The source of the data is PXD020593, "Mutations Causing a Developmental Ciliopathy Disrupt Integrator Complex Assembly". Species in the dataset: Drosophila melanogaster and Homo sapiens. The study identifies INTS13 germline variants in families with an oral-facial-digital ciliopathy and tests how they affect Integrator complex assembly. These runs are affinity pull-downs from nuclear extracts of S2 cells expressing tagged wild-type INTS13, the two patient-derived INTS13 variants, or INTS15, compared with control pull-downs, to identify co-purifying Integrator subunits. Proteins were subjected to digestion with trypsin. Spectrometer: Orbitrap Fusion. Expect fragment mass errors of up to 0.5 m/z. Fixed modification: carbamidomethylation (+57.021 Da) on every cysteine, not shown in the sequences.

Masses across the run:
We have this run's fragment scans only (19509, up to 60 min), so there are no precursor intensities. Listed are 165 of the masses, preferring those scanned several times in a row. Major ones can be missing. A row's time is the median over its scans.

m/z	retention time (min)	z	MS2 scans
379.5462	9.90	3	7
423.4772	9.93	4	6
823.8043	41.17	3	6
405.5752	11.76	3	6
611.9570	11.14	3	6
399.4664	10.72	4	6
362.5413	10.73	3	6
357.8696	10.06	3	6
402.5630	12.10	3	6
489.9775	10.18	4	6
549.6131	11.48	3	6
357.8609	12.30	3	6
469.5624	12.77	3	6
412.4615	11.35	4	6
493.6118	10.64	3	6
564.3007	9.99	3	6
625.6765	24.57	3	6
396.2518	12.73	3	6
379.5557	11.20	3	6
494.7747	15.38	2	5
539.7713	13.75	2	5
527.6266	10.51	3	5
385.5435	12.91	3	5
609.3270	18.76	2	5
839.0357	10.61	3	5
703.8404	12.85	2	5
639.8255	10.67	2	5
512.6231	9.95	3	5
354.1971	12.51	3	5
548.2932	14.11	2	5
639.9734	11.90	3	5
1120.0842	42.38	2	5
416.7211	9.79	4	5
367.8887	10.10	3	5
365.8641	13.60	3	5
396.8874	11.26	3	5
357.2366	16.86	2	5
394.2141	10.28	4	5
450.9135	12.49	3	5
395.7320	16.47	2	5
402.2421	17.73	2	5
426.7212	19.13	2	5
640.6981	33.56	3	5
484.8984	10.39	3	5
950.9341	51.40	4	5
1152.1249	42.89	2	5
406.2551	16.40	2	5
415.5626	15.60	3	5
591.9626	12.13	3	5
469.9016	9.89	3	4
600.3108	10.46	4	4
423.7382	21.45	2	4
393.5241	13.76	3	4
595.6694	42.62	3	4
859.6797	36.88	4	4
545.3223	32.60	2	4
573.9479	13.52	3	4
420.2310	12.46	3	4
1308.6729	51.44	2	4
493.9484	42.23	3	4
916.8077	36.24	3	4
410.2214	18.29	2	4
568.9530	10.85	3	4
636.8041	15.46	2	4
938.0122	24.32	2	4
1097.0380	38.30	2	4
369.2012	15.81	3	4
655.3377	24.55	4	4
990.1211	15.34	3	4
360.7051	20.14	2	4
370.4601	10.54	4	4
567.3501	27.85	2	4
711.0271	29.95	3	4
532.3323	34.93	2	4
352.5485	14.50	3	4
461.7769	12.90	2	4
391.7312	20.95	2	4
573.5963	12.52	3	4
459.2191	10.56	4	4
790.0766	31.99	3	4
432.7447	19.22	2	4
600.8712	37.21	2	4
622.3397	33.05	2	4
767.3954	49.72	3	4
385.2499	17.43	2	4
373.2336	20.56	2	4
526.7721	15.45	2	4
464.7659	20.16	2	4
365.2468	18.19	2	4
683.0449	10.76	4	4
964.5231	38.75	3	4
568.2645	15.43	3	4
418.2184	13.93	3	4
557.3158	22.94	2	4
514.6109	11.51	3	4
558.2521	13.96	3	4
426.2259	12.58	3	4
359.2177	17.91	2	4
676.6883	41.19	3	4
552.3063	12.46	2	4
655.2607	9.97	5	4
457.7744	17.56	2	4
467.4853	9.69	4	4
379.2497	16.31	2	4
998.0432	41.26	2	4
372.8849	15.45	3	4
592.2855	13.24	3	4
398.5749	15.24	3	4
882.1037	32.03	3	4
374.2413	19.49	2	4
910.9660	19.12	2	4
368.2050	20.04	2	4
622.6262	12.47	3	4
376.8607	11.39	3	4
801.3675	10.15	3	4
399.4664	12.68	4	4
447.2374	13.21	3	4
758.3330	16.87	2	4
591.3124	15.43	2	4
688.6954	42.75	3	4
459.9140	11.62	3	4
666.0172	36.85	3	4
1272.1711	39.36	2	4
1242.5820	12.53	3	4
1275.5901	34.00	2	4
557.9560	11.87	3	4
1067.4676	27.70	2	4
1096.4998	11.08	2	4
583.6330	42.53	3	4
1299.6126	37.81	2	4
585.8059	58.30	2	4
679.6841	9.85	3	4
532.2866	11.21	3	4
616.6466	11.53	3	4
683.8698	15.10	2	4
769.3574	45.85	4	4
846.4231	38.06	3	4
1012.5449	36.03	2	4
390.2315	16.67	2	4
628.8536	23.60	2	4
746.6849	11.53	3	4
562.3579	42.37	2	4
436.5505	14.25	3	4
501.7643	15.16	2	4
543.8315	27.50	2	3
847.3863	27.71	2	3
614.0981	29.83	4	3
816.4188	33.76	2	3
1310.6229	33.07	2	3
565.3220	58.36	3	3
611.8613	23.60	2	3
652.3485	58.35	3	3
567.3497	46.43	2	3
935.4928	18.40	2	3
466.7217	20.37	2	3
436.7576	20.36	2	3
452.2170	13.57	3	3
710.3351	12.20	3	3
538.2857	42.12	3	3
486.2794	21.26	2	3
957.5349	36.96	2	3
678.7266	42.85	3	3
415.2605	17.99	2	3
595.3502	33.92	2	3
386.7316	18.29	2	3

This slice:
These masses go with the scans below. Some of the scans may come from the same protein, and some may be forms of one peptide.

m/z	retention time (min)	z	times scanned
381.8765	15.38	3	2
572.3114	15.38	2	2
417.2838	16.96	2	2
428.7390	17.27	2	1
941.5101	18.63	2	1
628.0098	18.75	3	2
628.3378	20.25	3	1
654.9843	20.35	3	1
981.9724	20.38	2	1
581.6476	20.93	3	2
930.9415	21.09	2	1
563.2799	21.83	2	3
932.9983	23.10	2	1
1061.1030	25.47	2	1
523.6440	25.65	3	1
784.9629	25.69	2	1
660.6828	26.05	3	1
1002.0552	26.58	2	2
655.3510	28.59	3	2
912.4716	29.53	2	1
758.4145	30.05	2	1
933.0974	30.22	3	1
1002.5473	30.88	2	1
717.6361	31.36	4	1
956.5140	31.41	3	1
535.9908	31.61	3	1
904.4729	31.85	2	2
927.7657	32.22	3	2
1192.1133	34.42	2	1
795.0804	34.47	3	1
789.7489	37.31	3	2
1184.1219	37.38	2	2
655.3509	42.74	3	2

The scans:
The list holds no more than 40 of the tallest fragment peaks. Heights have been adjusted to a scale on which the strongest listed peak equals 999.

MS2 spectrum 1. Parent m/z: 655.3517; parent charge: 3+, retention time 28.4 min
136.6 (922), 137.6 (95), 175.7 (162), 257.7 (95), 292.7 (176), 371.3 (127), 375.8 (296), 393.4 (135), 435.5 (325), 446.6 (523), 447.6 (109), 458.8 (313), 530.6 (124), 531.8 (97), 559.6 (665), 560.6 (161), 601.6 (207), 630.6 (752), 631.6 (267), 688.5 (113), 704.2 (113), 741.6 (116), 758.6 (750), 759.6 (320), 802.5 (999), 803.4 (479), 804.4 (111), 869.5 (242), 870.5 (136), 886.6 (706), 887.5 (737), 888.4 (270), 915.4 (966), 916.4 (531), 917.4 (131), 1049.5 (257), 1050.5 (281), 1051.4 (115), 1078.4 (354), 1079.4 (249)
Peptide: RLEMASNLYQQALASLR
How sure: high, 99%
Not ruled out: n/a
What each peak is: 371.3: a3; 446.6: y4; 447.6: y4 isotope; 530.6: b4; 559.6: y5; 560.6: y5 isotope; 601.6: b5; 630.6: y6; 631.6: y6 isotope; 688.5: b6; 741.6: y7-NH3; 758.6: y7; 759.6: y7 isotope; 802.5: b7; 803.4: b7 isotope; 886.6: y8; 915.4: b8; 916.4: b8 isotope; 1049.5: y9; 1078.4: b9; 1079.4: b9 isotope

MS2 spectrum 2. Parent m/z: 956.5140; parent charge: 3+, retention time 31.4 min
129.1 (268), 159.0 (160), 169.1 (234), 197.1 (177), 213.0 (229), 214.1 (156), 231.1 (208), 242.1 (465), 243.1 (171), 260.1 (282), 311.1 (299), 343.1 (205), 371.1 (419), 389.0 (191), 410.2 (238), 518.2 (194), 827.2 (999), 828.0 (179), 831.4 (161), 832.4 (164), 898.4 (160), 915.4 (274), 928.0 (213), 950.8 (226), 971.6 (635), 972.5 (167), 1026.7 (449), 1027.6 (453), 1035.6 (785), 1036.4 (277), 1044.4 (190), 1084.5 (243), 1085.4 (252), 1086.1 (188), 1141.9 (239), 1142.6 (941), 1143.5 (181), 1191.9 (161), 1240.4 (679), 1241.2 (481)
Peptide: SATEPVNVQSGSNLVIKVEGVLQHFSK
How sure: high, 99%
Not ruled out: n/a
What each peak is: 129.1: y1-H2O; 159.0: b2; 242.1: b3-H2O; 260.1: b3; 371.1: b4-H2O; 389.0: b4; 518.2: y4; 827.2: y23 3+; 915.4: y8; 928.0: y17 2+; 950.8: prec-H2O 3+; 971.6: y18 2+; 1026.7: y19-H2O 2+ or y9-H2O; 1035.6: y19 2+; 1044.4: y9; 1085.4: y20 2+; 1191.9: y22 2+; 1240.4: y23 2+

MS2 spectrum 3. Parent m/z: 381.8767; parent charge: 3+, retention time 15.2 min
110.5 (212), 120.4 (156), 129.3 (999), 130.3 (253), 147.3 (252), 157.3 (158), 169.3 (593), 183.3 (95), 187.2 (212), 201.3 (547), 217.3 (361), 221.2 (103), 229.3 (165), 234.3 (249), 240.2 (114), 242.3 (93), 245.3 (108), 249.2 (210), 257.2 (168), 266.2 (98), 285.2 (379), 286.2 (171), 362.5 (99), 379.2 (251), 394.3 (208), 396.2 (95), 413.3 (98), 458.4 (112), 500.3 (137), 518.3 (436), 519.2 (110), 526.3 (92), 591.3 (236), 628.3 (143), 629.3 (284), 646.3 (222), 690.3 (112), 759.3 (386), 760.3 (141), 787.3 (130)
Peptide: VEGVLQHFSK
How sure: high, 99%
Not ruled out: n/a
What each peak is: 147.3: y1; 201.3: a2; 229.3: b2; 234.3: y2; 458.4: y8 2+; 500.3: y4-H2O; 518.3: y4; 519.2: y4 isotope; 646.3: y5; 759.3: y6; 760.3: y6 isotope

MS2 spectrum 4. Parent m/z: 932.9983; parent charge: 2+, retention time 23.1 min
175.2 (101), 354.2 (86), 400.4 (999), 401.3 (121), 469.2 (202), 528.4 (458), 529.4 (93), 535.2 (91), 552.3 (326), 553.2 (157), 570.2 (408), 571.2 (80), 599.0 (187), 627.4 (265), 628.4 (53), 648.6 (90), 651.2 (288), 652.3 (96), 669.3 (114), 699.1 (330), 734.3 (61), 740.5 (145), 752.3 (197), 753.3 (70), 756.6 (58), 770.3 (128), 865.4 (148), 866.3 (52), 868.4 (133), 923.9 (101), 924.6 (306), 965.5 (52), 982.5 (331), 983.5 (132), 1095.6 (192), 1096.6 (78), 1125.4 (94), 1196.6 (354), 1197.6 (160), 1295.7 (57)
Peptide: (-17.03)-QGANDTVTLNQIVKPQR
How sure: high, 99%
Not ruled out: n/a
What each peak is: 175.2: y1; 354.2: b4; 400.4: y3; 401.3: y3 isotope; 469.2: b5; 528.4: y4; 529.4: y4 isotope; 552.3: b6-H2O; 570.2: b6; 571.2: b6 isotope; 599.0: y10 2+; 627.4: y5; 628.4: y5 isotope; 648.6: y11 2+; 651.2: b7-H2O; 669.3: b7; 699.1: y12 2+; 740.5: y6; 752.3: b8-H2O; 756.6: y13 2+; 770.3: b8; 865.4: b9-H2O; 868.4: y7; 923.9: prec-H2O 2+; 965.5: y8-NH3; 982.5: y8; 983.5: y8 isotope; 1095.6: y9; 1096.6: y9 isotope; 1125.4: b11; 1196.6: y10; 1197.6: y10 isotope; 1295.7: y11

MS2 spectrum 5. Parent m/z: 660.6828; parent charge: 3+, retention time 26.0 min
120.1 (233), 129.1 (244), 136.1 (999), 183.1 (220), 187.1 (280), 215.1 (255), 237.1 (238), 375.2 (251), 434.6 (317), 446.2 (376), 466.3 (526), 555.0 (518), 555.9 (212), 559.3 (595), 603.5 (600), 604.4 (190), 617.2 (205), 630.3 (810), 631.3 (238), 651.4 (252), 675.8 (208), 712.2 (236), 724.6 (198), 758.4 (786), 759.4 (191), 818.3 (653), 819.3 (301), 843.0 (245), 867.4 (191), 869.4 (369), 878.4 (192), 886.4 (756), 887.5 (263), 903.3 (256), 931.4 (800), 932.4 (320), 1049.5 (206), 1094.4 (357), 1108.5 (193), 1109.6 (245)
Against scan 1, the neutral mass is about 15.99 Da heavier. Shared peaks include scan 1's y4, y5, y6, y7, y8 and y9. Shifted by that mass: scan 1's b5 to 617.2, b7 to 818.3, b8 to 931.4, b9 to 1094.4.
Peptide: RLEM(+15.99)ASNLYQQALASLR
How sure: high, 99%
Not ruled out: n/a
What each peak is: 129.1: a1; 136.1: imm. Y; 375.2: y3; 446.2: y4; 466.3: b8 2+; 559.3: y5; 617.2: b5; 630.3: y6; 631.3: y6 isotope; 675.8: b11 2+; 758.4: y7; 759.4: y7 isotope; 818.3: b7; 819.3: b7 isotope; 886.4: y8; 887.5: y8 isotope; 903.3: b16 2+ or y16-H2O 2+; 931.4: b8; 932.4: b8 isotope; 1049.5: y9; 1094.4: b9

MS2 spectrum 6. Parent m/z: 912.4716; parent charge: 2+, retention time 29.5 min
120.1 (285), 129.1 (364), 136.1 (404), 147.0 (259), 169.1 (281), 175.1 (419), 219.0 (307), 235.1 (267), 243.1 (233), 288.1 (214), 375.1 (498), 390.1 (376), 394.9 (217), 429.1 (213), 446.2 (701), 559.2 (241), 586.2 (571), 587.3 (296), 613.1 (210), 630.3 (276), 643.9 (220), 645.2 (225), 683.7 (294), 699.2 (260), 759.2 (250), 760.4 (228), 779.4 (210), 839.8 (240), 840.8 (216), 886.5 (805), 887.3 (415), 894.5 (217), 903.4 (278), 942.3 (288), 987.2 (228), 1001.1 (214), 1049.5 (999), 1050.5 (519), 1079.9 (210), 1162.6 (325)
Relative to scan 5, the neutral mass is about 156.10 Da lighter. Shared peaks include scan 5's y3, y4, y5, y6, y8 and y9.
Peptide: LEM(+15.99)ASNLYQQALASLR
How sure: high, 99%
Not ruled out: n/a
What each peak is: 136.1: imm. Y; 175.1: y1; 243.1: b2; 288.1: y2; 375.1: y3; 390.1: b3; 429.1: y4-NH3; 446.2: y4; 559.2: y5; 630.3: y6; 645.2: b6-NH3; 886.5: y8; 887.3: y8 isotope; 903.4: prec-H2O 2+; 1049.5: y9; 1050.5: y9 isotope; 1162.6: y10

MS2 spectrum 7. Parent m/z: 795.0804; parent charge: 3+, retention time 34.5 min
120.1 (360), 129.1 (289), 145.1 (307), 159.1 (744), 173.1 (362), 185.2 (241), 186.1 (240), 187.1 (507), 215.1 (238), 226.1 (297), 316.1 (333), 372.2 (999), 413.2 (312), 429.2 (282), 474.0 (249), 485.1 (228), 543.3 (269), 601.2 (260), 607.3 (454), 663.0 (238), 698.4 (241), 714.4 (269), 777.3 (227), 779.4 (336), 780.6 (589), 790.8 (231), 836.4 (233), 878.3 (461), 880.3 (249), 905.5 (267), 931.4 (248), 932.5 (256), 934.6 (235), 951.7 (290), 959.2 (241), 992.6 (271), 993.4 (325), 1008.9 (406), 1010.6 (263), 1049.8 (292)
Peptide: SVEILSSLVLQTTM(+15.99)GCYLPQK
How sure: fairly high, 90%
Not ruled out: n/a
What each peak is: 129.1: y1-H2O; 159.1: a2; 187.1: b2; 215.1: b4 2+; 316.1: b3; 372.2: y3; 429.2: b4; 485.1: y4; 698.4: b7-H2O; 779.4: b15-H2O 2+; 878.3: y15 2+

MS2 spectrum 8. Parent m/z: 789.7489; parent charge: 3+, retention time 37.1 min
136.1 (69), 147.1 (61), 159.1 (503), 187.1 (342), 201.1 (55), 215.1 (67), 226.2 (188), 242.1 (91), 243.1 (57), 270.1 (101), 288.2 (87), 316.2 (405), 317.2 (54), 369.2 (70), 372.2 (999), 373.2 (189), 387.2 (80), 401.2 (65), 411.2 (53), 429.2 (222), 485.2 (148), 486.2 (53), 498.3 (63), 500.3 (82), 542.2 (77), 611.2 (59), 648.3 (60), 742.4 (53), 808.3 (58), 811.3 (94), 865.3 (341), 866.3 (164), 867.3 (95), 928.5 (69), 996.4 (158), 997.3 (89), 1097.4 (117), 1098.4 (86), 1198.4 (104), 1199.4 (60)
Compared with scan 7, the neutral mass is about 15.99 Da lighter. The peaks in common include scan 7's b2, b3, b4, b4 2+, y3 and y4.
Peptide: SVEILSSLVLQTTMGCYLPQK
How sure: high, 99%
Not ruled out: n/a
What each peak is: 136.1: imm. Y; 147.1: y1; 159.1: a2; 187.1: b2; 215.1: b4 2+; 288.2: a3; 316.2: b3; 372.2: y3; 373.2: y3 isotope; 401.2: a4; 411.2: b4-H2O; 429.2: b4; 485.2: y4; 486.2: y4 isotope; 542.2: b5; 611.2: b6-H2O; 648.3: y5; 808.3: y6; 811.3: b8-H2O; 865.3: y7; 866.3: y7 isotope; 928.5: b9; 996.4: y8; 997.3: y8 isotope; 1097.4: y9; 1098.4: y9 isotope; 1198.4: y10; 1199.4: y10 isotope

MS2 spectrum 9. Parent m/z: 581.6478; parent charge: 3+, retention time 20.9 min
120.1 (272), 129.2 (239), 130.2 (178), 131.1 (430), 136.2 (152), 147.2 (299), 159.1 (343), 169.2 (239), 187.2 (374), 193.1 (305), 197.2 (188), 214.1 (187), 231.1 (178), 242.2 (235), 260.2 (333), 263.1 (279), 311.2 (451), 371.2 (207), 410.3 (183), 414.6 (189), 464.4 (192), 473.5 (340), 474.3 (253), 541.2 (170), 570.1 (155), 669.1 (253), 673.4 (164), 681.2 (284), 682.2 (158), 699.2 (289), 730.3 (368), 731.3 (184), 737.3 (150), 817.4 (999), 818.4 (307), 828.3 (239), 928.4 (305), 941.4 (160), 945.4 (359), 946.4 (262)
Peptide: SATEPVNVQSGSNLVIK
How sure: high, 99%
Not ruled out: n/a
What each peak is: 129.2: y1-H2O; 131.1: a2; 147.2: y1; 159.1: b2; 242.2: y2-H2O or b3-H2O; 260.2: y2; 371.2: b4-H2O; 473.5: y9 2+; 669.1: y13-H2O 2+; 673.4: y6; 681.2: b7-H2O; 682.2: b7-H2O isotope; 699.2: b7; 730.3: y7; 731.3: y7 isotope; 817.4: y8; 818.4: y8 isotope; 828.3: y16 2+; 945.4: y9; 946.4: y9 isotope

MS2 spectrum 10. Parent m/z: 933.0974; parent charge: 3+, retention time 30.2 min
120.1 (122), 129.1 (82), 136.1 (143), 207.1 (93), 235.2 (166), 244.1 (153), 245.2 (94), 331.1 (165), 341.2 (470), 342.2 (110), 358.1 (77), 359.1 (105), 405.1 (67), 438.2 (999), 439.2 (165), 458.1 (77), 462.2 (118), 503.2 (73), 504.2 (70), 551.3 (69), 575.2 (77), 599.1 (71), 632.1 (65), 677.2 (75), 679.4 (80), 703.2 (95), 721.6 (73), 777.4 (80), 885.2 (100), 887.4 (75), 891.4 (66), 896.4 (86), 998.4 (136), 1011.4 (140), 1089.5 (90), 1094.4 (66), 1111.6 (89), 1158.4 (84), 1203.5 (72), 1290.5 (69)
Peptide: YAFSTAEDLIVDENAM(+15.99)DTDELPPPK
How sure: fairly high, 90%
Not ruled out: n/a
What each peak is: 120.1: imm. F; 129.1: y1-H2O; 136.1: imm. Y; 207.1: a2; 235.2: b2 or b4 2+; 244.1: y2; 341.2: y3; 438.2: y4; 439.2: y4 isotope; 551.3: y5; 777.4: y7-H2O; 885.2: b8; 891.4: y16-H2O 2+; 896.4: y8; 998.4: b9; 1011.4: y9; 1111.6: b10; 1158.4: y10

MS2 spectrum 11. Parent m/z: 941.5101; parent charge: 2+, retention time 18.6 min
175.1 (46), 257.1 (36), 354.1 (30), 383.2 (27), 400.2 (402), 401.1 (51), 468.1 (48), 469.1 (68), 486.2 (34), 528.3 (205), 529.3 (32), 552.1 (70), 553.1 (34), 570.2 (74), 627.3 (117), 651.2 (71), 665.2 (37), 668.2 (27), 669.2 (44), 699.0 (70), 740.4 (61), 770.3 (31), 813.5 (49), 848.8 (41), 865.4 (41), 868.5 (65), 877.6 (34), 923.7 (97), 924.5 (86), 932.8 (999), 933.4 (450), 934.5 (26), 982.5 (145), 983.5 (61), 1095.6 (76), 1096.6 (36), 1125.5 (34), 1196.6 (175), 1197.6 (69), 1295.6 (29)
Against scan 4, the neutral mass is about 17.02 Da heavier. Recurring here: that scan's y5, y6, y7, y8, y9, y10, y11 and y12 2+. Moved by the same mass: scan 4's b5 to 486.2.
Peptide: QGANDTVTLNQIVKPQR
How sure: high, 99%
Not ruled out: n/a
What each peak is: 175.1: y1; 257.1: b3; 354.1: b4-NH3; 383.2: y3-NH3; 400.2: y3; 401.1: y3 isotope; 468.1: b5-H2O; 469.1: b5-NH3; 486.2: b5; 528.3: y4; 529.3: y4 isotope; 570.2: b6-NH3; 627.3: y5; 668.2: b7-H2O; 669.2: b7-NH3; 699.0: y12 2+; 740.4: y6; 770.3: b8-NH3; 813.5: y14 2+; 868.5: y7; 877.6: y16 2+; 932.8: prec-H2O 2+; 933.4: prec-NH3 2+; 982.5: y8; 983.5: y8 isotope; 1095.6: y9; 1096.6: y9 isotope; 1125.5: b11-NH3; 1196.6: y10; 1197.6: y10 isotope; 1295.6: y11

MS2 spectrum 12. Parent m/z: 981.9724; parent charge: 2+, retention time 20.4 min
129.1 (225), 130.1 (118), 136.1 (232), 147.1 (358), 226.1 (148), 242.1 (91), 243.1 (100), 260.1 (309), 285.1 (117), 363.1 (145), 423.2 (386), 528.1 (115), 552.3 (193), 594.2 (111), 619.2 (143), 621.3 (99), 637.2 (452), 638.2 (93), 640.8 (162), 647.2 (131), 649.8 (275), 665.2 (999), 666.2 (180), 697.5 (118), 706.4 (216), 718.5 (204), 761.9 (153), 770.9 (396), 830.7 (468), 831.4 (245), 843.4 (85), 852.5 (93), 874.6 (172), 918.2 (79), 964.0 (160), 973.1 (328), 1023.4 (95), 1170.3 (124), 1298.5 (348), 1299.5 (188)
Peptide: AGSSPQHPCTFQLEYLK
How sure: high, 99%
Not ruled out: n/a
What each peak is: 129.1: b2; 136.1: imm. Y; 147.1: y1; 242.1: y2-H2O; 243.1: y2-NH3; 260.1: y2; 285.1: b4-H2O; 423.2: y3; 528.1: b6; 552.3: y4; 637.2: a7; 640.8: y10-H2O 2+ or b12-H2O 2+; 647.2: b7-H2O; 649.8: y10 2+ or b12 2+; 665.2: b7 or y5; 706.4: b13 2+; 718.5: y11 2+; 770.9: b14 2+; 830.7: y13 2+; 852.5: b15 2+; 874.6: y14 2+; 918.2: y15 2+; 973.1: prec-H2O 2+; 1023.4: b10; 1298.5: y10 or b12

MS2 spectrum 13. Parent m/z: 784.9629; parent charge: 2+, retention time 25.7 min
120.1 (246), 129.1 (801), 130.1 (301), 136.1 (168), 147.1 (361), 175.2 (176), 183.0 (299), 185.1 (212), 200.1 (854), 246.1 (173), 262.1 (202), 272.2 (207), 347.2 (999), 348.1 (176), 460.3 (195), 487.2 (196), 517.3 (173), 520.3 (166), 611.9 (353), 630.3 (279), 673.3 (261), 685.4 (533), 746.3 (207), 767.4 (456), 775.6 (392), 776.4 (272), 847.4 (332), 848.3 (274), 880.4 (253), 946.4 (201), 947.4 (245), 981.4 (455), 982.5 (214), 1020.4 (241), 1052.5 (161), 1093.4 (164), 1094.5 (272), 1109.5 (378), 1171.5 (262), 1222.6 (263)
Peptide: AQFLQTLHLAVTVK
How sure: high, 99%
Not ruled out: n/a
What each peak is: 120.1: imm. F; 129.1: y1-H2O; 147.1: y1; 183.0: b2-NH3; 200.1: b2; 246.1: y2; 347.2: y3 or b3; 460.3: b4; 517.3: y5; 611.9: y11 2+ or b11 2+; 630.3: y6; 685.4: y12 2+; 767.4: y7; 775.6: prec-H2O 2+; 880.4: y8; 981.4: y9; 982.5: y9 isotope; 1052.5: b9; 1109.5: y10; 1222.6: y11 or b11

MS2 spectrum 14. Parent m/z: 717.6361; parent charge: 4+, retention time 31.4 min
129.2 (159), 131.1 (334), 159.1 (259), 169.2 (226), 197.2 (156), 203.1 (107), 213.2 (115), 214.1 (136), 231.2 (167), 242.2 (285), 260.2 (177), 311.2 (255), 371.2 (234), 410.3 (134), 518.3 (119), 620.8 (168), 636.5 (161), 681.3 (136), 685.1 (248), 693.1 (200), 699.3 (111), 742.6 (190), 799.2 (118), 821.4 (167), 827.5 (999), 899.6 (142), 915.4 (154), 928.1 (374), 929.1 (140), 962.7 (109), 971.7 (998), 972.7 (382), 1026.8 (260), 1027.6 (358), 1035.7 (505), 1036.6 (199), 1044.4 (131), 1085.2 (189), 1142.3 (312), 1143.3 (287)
The same neutral mass as scan 2, at another charge and at about the same time. The peaks in common include scan 2's y4, y8, y9, y17 2+, y18 2+, y19 2+, y20 2+ and y23 3+.
Peptide: SATEPVNVQSGSNLVIKVEGVLQHFSK
How sure: high, 99%
Not ruled out: n/a
What each peak is: 129.2: y1-H2O; 131.1: a2; 159.1: b2; 242.2: b3-H2O; 260.2: b3; 371.2: b4-H2O; 518.3: y4; 636.5: b13 2+ or y11 2+; 681.3: b7-H2O; 693.1: b14 2+ or y12 2+; 699.3: b7; 742.6: y13 2+ or b15 2+; 799.2: y14 2+ or b16 2+; 827.5: y23 3+; 899.6: y16 2+; 915.4: y8; 928.1: y17 2+; 962.7: y18-H2O 2+; 971.7: y18 2+; 1035.7: y19 2+; 1044.4: y9; 1085.2: y20 2+; 1142.3: y21 2+

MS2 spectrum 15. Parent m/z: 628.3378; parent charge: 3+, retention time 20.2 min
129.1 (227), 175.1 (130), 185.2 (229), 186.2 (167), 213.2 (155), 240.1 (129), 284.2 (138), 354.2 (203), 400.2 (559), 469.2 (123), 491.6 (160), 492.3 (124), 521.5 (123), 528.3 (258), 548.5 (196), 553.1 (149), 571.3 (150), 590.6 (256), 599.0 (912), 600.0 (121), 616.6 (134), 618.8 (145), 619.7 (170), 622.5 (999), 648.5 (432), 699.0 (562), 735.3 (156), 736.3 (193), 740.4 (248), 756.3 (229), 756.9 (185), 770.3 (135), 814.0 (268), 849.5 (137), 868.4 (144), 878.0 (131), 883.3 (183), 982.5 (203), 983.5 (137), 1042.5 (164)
Against scan 11, this peptide measures about 0.99 Da heavier. The peaks in common include that scan's y1, y3, y4, y6, y7, y8, y12 2+ and y16 2+.
Peptide: QGAN(+0.98)DTVTLNQIVKPQR
How sure: fairly high, 85%
Not ruled out: QGANDTVTLN(+0.98)QIVKPQR, very low, 10%
What each peak is for the first candidate: 175.1: y1; 240.1: b3-NH3; 354.2: b4-H2O; 400.2: y3; 469.2: b5-H2O; 491.6: y8 2+; 528.3: y4; 548.5: y9 2+; 599.0: y10 2+; 622.5: prec-H2O 3+; 648.5: y11 2+; 699.0: y12 2+; 740.4: y6; 756.3: y13 2+; 770.3: b8-H2O; 814.0: y14 2+; 849.5: y15 2+; 868.4: y7; 878.0: y16 2+; 982.5: y8; 983.5: y8 isotope

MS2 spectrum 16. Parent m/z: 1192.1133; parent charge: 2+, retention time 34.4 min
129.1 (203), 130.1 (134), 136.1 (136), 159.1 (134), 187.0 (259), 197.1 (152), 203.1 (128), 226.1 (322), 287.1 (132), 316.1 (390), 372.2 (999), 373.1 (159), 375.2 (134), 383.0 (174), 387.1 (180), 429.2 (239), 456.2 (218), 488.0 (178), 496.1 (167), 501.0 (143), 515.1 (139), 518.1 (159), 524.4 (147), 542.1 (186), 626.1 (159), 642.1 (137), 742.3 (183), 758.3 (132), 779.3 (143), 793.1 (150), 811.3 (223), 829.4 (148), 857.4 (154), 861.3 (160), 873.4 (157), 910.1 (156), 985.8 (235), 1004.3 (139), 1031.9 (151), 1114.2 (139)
The same neutral mass as scan 7, at another charge and at about the same time. The peaks in common include that scan's b2, b3, b4 and y3.
Peptide: SVEILSSLVLQTTM(+15.99)GCYLPQK
How sure: fairly high, 90%
Not ruled out: n/a
What each peak is: 136.1: imm. Y; 159.1: a2; 187.0: b2; 316.1: b3; 372.2: y3; 373.1: y3 isotope; 429.2: b4; 524.4: b5-H2O; 542.1: b5; 811.3: b8-H2O; 829.4: b8

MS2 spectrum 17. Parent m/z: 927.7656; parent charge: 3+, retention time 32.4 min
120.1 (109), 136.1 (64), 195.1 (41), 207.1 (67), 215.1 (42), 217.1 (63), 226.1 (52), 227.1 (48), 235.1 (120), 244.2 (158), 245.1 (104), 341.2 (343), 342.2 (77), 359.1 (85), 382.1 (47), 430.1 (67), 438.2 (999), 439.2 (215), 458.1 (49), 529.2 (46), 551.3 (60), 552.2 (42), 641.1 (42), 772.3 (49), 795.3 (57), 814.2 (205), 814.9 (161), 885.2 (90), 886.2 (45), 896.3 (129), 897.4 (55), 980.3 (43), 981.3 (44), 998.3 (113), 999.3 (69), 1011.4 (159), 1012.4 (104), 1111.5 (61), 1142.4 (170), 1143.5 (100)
Compared with scan 10, this peptide measures about 16.00 Da lighter. Recurring here: that scan's b9, b10, y2, y3, y4, y5, y8 and y9. Shifted by that mass: scan 10's y10 to 1142.4.
Peptide: YAFSTAEDLIVDENAMDTDELPPPK
How sure: high, 99%
Not ruled out: n/a
What each peak is: 120.1: imm. F; 207.1: a2; 217.1: b2-H2O; 226.1: y2-H2O; 235.1: b2; 244.2: y2; 341.2: y3; 382.1: b3; 438.2: y4; 439.2: y4 isotope; 551.3: y5; 641.1: b6; 795.3: y7; 885.2: b8; 886.2: b8 isotope; 896.3: y8; 897.4: y8 isotope; 980.3: b9-H2O; 998.3: b9; 999.3: b9 isotope; 1011.4: y9; 1012.4: y9 isotope; 1111.5: b10; 1142.4: y10; 1143.5: y10 isotope

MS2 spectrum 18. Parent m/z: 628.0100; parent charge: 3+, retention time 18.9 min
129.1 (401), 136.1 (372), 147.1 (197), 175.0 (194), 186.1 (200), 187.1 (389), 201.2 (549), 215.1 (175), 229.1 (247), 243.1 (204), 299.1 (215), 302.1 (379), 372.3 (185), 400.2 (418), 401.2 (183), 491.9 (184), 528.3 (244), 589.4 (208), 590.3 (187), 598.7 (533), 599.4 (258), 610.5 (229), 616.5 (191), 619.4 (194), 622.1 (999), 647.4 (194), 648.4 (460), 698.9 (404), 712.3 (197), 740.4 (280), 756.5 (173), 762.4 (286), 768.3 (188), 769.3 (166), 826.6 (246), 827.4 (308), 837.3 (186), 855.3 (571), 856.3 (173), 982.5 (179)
The same neutral mass as scan 11, at another charge and at about the same time. Shared peaks include scan 11's y1, y3, y4, y6, y8 and y12 2+.
Peptide: QGANDTVTLNQIVKPQR
How sure: high, 99%
Not ruled out: n/a
What each peak is: 129.1: b3 2+; 175.0: y1; 186.1: b2; 229.1: a3; 400.2: y3; 491.9: y8 2+; 528.3: y4; 598.7: y10 2+; 619.4: b12-H2O 2+; 622.1: prec-H2O 3+; 648.4: y11 2+; 698.9: y12 2+; 740.4: y6; 756.5: y13 2+; 982.5: y8

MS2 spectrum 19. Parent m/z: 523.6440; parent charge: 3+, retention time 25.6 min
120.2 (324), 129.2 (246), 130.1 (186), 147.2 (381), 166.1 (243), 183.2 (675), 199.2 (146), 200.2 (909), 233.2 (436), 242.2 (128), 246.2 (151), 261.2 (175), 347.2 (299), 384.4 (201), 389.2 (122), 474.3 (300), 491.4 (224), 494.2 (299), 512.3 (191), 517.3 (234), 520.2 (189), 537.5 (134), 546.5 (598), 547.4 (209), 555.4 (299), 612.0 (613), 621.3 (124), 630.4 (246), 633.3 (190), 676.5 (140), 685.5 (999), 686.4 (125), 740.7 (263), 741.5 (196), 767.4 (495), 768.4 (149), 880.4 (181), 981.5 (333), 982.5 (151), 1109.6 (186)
The same neutral mass as scan 13, in a different charge state and at about the same time. The peaks in common include scan 13's y2, y5, y6, y7, y8, y9, y10 and y12 2+.
Peptide: AQFLQTLHLAVTVK
How sure: high, 99%
Not ruled out: n/a
What each peak is: 120.2: imm. F; 129.2: y1-H2O; 147.2: y1; 183.2: b2-NH3; 200.2: b2; 246.2: y2; 347.2: y3 or b3; 384.4: y7 2+; 491.4: y9 2+; 517.3: y5; 546.5: y10-H2O 2+; 555.4: y10 2+; 612.0: y11 2+ or b11 2+; 630.4: y6; 676.5: y12-H2O 2+; 685.5: y12 2+; 740.7: y13-H2O 2+; 767.4: y7; 768.4: y7 isotope; 880.4: y8; 981.5: y9; 982.5: y9 isotope; 1109.6: y10

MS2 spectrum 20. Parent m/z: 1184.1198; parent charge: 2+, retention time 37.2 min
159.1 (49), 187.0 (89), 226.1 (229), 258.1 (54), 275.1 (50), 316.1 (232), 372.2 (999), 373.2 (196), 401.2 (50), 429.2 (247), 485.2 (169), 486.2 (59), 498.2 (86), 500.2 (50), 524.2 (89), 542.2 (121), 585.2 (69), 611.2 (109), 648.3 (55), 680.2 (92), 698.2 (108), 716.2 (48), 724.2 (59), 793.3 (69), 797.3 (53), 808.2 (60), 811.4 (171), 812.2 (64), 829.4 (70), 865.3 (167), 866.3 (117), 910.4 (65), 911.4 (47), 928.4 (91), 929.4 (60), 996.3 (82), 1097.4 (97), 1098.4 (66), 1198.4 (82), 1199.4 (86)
Same neutral mass as scan 8, at another charge and at about the same time. Shared peaks include scan 8's y3, y4, y5, y6, y7, y8, y9 and y10.
Peptide: SVEILSSLVLQTTMGCYLPQK
How sure: high, 99%
Not ruled out: n/a
What each peak is: 159.1: a2; 187.0: b2; 258.1: y2-NH3; 275.1: y2; 316.1: b3; 372.2: y3; 373.2: y3 isotope; 401.2: a4; 429.2: b4; 485.2: y4; 486.2: y4 isotope; 524.2: b5-H2O; 542.2: b5; 611.2: b6-H2O; 648.3: y5; 698.2: b7-H2O; 716.2: b7; 808.2: y6; 811.4: b8-H2O; 812.2: b8-H2O isotope; 829.4: b8; 865.3: y7; 866.3: y7 isotope; 910.4: b9-H2O; 928.4: b9; 929.4: b9 isotope; 996.3: y8; 1097.4: y9; 1098.4: y9 isotope; 1198.4: y10

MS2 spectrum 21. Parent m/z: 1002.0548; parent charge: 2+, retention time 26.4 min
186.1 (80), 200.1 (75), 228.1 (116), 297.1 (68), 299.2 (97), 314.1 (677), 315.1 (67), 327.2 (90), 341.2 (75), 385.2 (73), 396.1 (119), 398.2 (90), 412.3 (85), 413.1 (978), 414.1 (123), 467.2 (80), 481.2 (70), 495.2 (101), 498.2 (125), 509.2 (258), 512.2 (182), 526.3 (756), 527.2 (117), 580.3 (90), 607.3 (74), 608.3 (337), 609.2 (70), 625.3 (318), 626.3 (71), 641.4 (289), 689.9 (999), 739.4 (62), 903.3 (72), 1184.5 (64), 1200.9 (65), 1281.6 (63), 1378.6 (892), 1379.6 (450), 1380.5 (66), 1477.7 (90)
Peptide: NAQVIVPPPAIAGSLAQNSR
How sure: fairly high, 90%
Not ruled out: n/a
What each peak is: 186.1: b2; 297.1: b3-NH3; 314.1: b3; 385.2: a4; 396.1: b4-NH3; 413.1: b4; 414.1: b4 isotope; 498.2: a5; 509.2: b5-NH3; 526.3: b5; 527.2: b5 isotope; 607.3: b6-H2O; 608.3: b6-NH3; 609.2: b6-NH3 isotope; 625.3: b6; 626.3: b6 isotope; 641.4: y13 2+; 689.9: y14 2+; 739.4: y15 2+; 903.3: y9; 1184.5: y12; 1281.6: y13; 1378.6: y14; 1379.6: y14 isotope; 1477.7: y15

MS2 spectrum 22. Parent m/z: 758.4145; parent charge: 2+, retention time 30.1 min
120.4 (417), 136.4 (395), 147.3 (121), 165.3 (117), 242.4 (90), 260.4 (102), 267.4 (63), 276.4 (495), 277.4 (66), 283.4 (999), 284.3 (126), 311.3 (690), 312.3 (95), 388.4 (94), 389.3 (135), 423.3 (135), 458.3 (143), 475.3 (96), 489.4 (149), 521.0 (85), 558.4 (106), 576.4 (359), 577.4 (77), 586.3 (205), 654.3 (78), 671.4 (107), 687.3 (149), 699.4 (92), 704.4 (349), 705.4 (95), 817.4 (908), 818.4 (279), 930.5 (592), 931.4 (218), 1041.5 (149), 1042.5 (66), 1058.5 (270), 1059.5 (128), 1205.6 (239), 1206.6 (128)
Peptide: YFFQILQSTQIK
How sure: high, 99%
Not ruled out: n/a
What each peak is: 120.4: imm. F; 147.3: y1; 260.4: y2; 283.4: a2; 311.3: b2; 388.4: y3; 458.3: b3; 489.4: y4; 521.0: y9-H2O 2+; 558.4: a4 or y5-H2O; 576.4: y5; 577.4: y5 isotope; 586.3: b4; 671.4: a5; 687.3: y6-NH3; 699.4: b5; 704.4: y6; 705.4: y6 isotope; 817.4: y7; 818.4: y7 isotope; 930.5: y8; 931.4: y8 isotope; 1041.5: y9-NH3; 1042.5: y9-NH3 isotope; 1058.5: y9; 1059.5: y9 isotope; 1205.6: y10; 1206.6: y10 isotope

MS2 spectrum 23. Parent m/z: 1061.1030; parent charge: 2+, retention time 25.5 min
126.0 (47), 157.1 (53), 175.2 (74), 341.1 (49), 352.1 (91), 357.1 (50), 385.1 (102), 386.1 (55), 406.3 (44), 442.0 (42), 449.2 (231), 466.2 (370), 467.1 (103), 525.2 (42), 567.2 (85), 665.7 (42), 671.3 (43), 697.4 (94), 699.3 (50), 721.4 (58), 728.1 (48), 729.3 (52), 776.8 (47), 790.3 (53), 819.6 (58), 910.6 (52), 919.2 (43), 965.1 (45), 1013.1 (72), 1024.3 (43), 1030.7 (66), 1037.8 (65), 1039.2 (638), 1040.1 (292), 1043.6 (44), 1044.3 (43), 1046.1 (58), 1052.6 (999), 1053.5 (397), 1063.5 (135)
Peptide: RVESVQLSLTSQLITPPPR
How sure: fairly high, 90%
Not ruled out: n/a
What each peak is: 157.1: y1-H2O; 175.2: y1; 352.1: y3-NH3; 357.1: a3; 385.1: b3; 449.2: y4-NH3; 466.2: y4; 467.1: y4 isotope; 567.2: y5; 671.3: a6; 699.3: b6

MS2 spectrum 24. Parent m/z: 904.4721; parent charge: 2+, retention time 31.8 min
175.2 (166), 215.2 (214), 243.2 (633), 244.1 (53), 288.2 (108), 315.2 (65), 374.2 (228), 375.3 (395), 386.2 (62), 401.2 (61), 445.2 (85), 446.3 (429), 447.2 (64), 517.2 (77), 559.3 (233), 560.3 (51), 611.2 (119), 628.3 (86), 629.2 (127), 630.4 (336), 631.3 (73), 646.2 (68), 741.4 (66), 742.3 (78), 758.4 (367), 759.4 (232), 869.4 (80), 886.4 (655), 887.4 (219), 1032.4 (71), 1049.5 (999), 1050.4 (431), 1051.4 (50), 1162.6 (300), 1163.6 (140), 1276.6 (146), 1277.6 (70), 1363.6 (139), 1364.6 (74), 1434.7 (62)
Compared with scan 6, the neutral mass is about 16.00 Da lighter. Shared peaks include that scan's y2, y3, y4, y5, y6, y8, y9 and y10. Moved by the same mass: that scan's b3 to 374.2.
Peptide: LEMASNLYQQALASLR
How sure: high, 99%
Not ruled out: n/a
What each peak is: 175.2: y1; 215.2: a2; 243.2: b2; 288.2: y2; 374.2: b3; 375.3: y3; 445.2: b4; 446.3: y4; 447.2: y4 isotope; 559.3: y5; 560.3: y5 isotope; 628.3: b6-H2O; 629.2: b6-NH3; 630.4: y6; 631.3: y6 isotope; 646.2: b6; 742.3: b7-NH3; 758.4: y7; 759.4: b7; 869.4: y8-NH3; 886.4: y8; 887.4: y8 isotope; 1032.4: b9-H2O; 1049.5: y9; 1162.6: y10; 1163.6: y10 isotope; 1276.6: y11; 1277.6: y11 isotope; 1363.6: y12; 1364.6: y12 isotope; 1434.7: y13

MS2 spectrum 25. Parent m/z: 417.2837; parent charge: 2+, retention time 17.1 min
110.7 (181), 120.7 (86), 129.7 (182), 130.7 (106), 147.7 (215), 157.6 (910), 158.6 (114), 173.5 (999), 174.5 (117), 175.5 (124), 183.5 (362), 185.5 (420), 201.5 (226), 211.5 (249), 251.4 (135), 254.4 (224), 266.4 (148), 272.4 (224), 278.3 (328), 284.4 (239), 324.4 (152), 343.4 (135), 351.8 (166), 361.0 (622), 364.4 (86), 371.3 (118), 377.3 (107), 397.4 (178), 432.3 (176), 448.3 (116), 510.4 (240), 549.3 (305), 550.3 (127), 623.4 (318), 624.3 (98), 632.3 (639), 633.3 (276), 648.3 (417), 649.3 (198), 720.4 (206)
Peptide: LPLILHK
How sure: high, 98%
Not ruled out: n/a
What each peak is: 284.4: y2; 324.4: b3; 361.0: y6 2+; 397.4: y3; 510.4: y4; 623.4: y5; 624.3: y5 isotope; 720.4: y6

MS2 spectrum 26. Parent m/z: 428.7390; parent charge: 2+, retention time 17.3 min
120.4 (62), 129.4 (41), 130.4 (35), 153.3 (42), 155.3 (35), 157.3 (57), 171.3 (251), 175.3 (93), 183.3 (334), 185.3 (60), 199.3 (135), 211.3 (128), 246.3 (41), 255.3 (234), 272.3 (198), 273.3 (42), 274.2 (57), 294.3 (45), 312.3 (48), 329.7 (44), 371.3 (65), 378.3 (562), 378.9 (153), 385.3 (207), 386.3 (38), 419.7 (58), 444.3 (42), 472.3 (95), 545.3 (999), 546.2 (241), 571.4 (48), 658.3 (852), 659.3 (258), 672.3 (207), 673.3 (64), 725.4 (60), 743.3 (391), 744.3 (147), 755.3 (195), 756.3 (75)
Peptide: TPLCLPR
How sure: high, 98%
Not ruled out: n/a
What each peak is: 157.3: y1-H2O; 171.3: a2; 175.3: y1; 199.3: b2; 255.3: y2-NH3; 272.3: y2; 294.3: b3-H2O; 312.3: b3; 378.3: y6 2+; 385.3: y3; 386.3: y3 isotope; 444.3: a4; 472.3: b4; 545.3: y4; 546.2: y4 isotope; 658.3: y5; 659.3: y5 isotope; 755.3: y6; 756.3: y6 isotope

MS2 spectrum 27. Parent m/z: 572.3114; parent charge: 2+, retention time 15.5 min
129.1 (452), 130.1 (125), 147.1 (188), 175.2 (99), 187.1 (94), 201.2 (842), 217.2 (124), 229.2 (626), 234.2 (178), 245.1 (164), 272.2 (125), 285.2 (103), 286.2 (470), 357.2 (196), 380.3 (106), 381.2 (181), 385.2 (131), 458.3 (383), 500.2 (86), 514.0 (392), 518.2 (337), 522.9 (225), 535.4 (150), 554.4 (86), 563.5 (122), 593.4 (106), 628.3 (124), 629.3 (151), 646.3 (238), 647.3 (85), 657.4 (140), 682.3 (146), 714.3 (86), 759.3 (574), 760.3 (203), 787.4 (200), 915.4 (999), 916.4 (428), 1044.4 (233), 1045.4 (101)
The same neutral mass as scan 3, at another charge and at about the same time. The peaks in common include that scan's b2, y1, y2, y4, y5, y6 and y8 2+.
Peptide: VEGVLQHFSK
How sure: high, 99%
Not ruled out: n/a
What each peak is: 129.1: y1-H2O; 147.1: y1; 201.2: a2; 217.2: y2-NH3; 229.2: b2; 234.2: y2; 286.2: b3; 357.2: a4; 380.3: y6 2+; 381.2: y3; 385.2: b4; 458.3: y8 2+; 500.2: y4-H2O; 514.0: y9-H2O 2+; 518.2: y4; 522.9: y9 2+; 563.5: prec-H2O 2+; 628.3: y5-H2O; 629.3: y5-NH3; 646.3: y5; 647.3: y5 isotope; 759.3: y6; 760.3: y6 isotope; 915.4: y8; 916.4: y8 isotope; 1044.4: y9; 1045.4: y9 isotope

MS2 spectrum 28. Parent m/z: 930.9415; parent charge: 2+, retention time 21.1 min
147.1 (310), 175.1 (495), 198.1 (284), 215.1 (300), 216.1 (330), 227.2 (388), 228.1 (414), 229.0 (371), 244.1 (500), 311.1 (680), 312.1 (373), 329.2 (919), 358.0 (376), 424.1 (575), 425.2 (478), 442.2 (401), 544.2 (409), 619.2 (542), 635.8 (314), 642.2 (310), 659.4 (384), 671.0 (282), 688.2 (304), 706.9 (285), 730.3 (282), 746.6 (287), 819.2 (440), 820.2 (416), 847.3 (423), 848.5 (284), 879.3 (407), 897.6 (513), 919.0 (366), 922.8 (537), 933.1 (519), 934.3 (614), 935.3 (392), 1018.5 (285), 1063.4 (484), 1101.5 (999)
Peptide: LNTIIDQEN(+0.98)CDQQLR
How sure: fairly high, 95%
Not ruled out: n/a
What each peak is: 175.1: y1; 228.1: b2; 311.1: b3-H2O; 329.2: b3; 442.2: b4; 544.2: y4; 659.4: y5; 819.2: y6; 934.3: y7; 935.3: y7 isotope; 1063.4: y8

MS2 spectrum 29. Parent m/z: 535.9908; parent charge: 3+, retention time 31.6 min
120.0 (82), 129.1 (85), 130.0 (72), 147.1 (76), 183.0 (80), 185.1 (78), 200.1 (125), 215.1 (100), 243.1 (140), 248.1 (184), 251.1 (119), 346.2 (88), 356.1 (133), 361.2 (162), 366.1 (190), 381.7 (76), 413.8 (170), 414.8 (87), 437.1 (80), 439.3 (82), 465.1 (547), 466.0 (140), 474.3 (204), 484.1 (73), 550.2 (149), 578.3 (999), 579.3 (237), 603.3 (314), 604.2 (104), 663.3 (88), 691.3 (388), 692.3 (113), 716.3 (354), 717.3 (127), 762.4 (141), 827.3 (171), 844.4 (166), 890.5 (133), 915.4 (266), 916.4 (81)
Peptide: HLDVIIAQIEIITK
How sure: high, 99%
Not ruled out: n/a
What each peak is: 129.1: y1-H2O; 147.1: y1; 248.1: y2; 251.1: b2; 346.2: b6 2+; 361.2: y3; 366.1: b3; 381.7: b7 2+; 413.8: y7-H2O 2+; 465.1: b4; 466.0: b4 isotope; 474.3: y4; 550.2: a5; 578.3: b5; 579.3: b5 isotope; 603.3: y5; 604.2: y5 isotope; 663.3: a6; 691.3: b6; 692.3: b6 isotope; 716.3: y6; 717.3: y6 isotope; 762.4: b7; 844.4: y7; 890.5: b8; 915.4: y8; 916.4: y8 isotope

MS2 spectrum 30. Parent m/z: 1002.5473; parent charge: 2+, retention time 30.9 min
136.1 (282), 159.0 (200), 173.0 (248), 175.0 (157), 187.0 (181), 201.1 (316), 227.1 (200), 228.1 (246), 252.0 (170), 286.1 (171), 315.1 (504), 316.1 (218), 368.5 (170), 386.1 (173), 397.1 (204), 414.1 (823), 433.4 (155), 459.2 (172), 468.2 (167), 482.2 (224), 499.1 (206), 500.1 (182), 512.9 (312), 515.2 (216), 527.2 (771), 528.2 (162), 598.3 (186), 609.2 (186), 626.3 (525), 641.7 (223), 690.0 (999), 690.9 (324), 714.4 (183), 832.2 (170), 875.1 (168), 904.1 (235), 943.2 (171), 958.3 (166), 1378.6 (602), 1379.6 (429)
Compared with scan 21, the neutral mass is about 0.98 Da heavier. The peaks in common include that scan's y13 2+, y14 and y14 2+.
Peptide: N(+0.98)AQVIVPPPAIAGSLAQNSR
How sure: fairly high, 85%
Not ruled out: n/a
What each peak is: 159.0: a2; 175.0: y1; 187.0: b2; 315.1: b3; 386.1: a4; 397.1: b4-NH3; 414.1: b4; 499.1: a5; 527.2: b5; 528.2: b5 isotope; 598.3: a6; 609.2: b6-NH3; 626.3: b6; 641.7: y13 2+; 690.0: y14 2+; 832.2: y8; 1378.6: y14; 1379.6: y14 isotope

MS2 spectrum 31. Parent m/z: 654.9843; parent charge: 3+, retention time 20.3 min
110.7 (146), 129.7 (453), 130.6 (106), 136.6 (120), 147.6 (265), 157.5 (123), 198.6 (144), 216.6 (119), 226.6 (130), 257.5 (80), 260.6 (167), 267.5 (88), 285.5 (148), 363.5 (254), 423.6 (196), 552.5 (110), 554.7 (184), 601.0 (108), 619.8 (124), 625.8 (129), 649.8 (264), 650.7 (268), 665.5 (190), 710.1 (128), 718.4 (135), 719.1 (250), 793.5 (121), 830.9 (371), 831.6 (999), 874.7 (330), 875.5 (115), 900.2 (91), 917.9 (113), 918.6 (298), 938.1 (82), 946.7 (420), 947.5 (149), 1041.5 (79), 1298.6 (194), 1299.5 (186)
Same neutral mass as scan 12, in a different charge state and at about the same time. The peaks in common include scan 12's y2, y3, y4, y11 2+, y13 2+ and y14 2+.
Peptide: AGSSPQHPCTFQLEYLK
How sure: high, 99%
Not ruled out: n/a
What each peak is: 260.6: y2; 423.6: y3; 552.5: y4; 554.7: y13 3+; 665.5: y5 or b7; 718.4: y11 2+; 793.5: y6; 830.9: y13 2+; 874.7: y14 2+; 900.2: b16-H2O 2+; 946.7: y16 2+; 1041.5: y8; 1298.6: b12 or y10

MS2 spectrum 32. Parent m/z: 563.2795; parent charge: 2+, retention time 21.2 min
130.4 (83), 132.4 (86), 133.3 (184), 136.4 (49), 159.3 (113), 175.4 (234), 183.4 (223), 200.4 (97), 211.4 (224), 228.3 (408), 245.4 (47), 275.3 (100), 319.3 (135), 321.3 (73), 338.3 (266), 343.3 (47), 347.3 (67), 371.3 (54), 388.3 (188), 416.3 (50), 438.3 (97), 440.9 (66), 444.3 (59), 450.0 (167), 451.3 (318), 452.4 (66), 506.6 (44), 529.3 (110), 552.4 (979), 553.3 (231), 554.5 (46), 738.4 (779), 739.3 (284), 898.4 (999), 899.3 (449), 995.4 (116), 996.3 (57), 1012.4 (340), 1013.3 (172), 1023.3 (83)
Peptide: LNCWTLYR
How sure: high, 99%
Not ruled out: n/a
What each peak is: 136.4: imm. Y; 159.3: imm. W; 175.4: y1; 200.4: a2; 211.4: b2-NH3; 228.3: b2; 321.3: y2-NH3; 338.3: y2; 371.3: b3-NH3; 388.3: b3; 440.9: y6-H2O 2+; 450.0: y6 2+; 451.3: y3; 452.4: y3 isotope; 552.4: y4; 553.3: y4 isotope; 738.4: y5; 739.3: y5 isotope; 898.4: y6; 899.3: y6 isotope; 995.4: y7-NH3; 996.3: y7-NH3 isotope; 1012.4: y7; 1013.3: y7 isotope

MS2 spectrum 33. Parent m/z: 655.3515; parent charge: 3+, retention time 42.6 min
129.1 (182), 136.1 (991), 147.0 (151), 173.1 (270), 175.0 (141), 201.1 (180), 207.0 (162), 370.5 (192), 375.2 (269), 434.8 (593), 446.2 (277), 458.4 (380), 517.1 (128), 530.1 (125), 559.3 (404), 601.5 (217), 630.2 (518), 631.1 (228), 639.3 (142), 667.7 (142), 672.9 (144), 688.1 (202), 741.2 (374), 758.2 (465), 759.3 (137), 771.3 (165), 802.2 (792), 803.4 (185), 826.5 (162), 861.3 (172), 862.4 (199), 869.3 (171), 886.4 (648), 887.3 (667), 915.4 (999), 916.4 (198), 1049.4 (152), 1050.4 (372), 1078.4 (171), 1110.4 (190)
The same precursor as scan 1, but 14 min later. The peaks in common include scan 1's b8, b9, y4, y5, y6, y7, y8 and y9.
Peptide: RLEMASNLYQQALASLR
How sure: high, 99%
Not ruled out: n/a
What each peak is: 129.1: a1; 136.1: imm. Y; 175.0: y1; 375.2: y3; 434.8: y8-H2O 2+; 446.2: y4; 458.4: b8 2+; 530.1: b4; 559.3: y5; 630.2: y6; 631.1: y6 isotope; 639.3: y11 2+; 667.7: b11 2+; 688.1: b6; 758.2: y7; 759.3: y7 isotope; 802.2: b7; 803.4: b7 isotope; 886.4: y8; 915.4: b8; 916.4: b8 isotope; 1049.4: y9; 1078.4: b9

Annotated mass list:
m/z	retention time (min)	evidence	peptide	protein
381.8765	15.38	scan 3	VEGVLQHFSK	defl
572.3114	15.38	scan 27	VEGVLQHFSK	defl
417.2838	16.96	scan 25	LPLILHK	defl
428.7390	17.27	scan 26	TPLCLPR	defl (or a close relative)
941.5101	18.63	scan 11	QGANDTVTLNQIVKPQR	defl
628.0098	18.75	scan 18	QGANDTVTLNQIVKPQR	defl
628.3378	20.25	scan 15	QGAN(+0.98)DTVTLNQIVKPQR (site uncertain)	defl
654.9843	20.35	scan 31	AGSSPQHPCTFQLEYLK	defl
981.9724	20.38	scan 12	AGSSPQHPCTFQLEYLK	defl
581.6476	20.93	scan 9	SATEPVNVQSGSNLVIK	defl
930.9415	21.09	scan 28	LNTIIDQEN(+0.98)CDQQLR	defl
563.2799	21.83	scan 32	LNCWTLYR	defl
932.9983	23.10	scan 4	(-17.03)-QGANDTVTLNQIVKPQR	defl
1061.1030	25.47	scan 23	RVESVQLSLTSQLITPPPR	defl
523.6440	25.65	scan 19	AQFLQTLHLAVTVK	defl
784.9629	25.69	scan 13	AQFLQTLHLAVTVK	defl
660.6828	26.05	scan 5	RLEM(+15.99)ASNLYQQALASLR	defl
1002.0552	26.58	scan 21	NAQVIVPPPAIAGSLAQNSR	defl
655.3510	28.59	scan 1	RLEMASNLYQQALASLR	defl
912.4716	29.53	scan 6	LEM(+15.99)ASNLYQQALASLR	defl
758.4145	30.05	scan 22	YFFQILQSTQIK	defl
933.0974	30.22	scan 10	YAFSTAEDLIVDENAM(+15.99)DTDELPPPK	defl
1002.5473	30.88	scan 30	N(+0.98)AQVIVPPPAIAGSLAQNSR	defl
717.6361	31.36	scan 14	SATEPVNVQSGSNLVIKVEGVLQHFSK	defl
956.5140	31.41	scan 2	SATEPVNVQSGSNLVIKVEGVLQHFSK	defl
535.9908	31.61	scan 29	HLDVIIAQIEIITK	defl
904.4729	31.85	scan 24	LEMASNLYQQALASLR	defl
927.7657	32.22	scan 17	YAFSTAEDLIVDENAMDTDELPPPK	defl
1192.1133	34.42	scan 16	SVEILSSLVLQTTM(+15.99)GCYLPQK	defl
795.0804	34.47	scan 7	SVEILSSLVLQTTM(+15.99)GCYLPQK	defl
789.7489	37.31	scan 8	SVEILSSLVLQTTMGCYLPQK	defl
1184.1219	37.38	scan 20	SVEILSSLVLQTTMGCYLPQK	defl
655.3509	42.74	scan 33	RLEMASNLYQQALASLR	defl

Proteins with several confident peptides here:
- Scans 1, 2, 3, 4, 5, 6, 7, 8, 9, 10, 11, 12, 13, 14, 15, 16, 17, 18, 19, 20, 21, 22, 23, 24, 25, 26, 27, 28, 29, 30, 31, 32 and 33: 18 peptides of Integrator complex subunit 7 (defl, Q9VT41, Drosophila melanogaster). These scans cover residues 466-490, 498-540, 552-559, 634-667, 670-703, 816-848, 857-883, 890-908 and 916-932 of its 1001 residues. 1 of the peptides could also come from a close relative.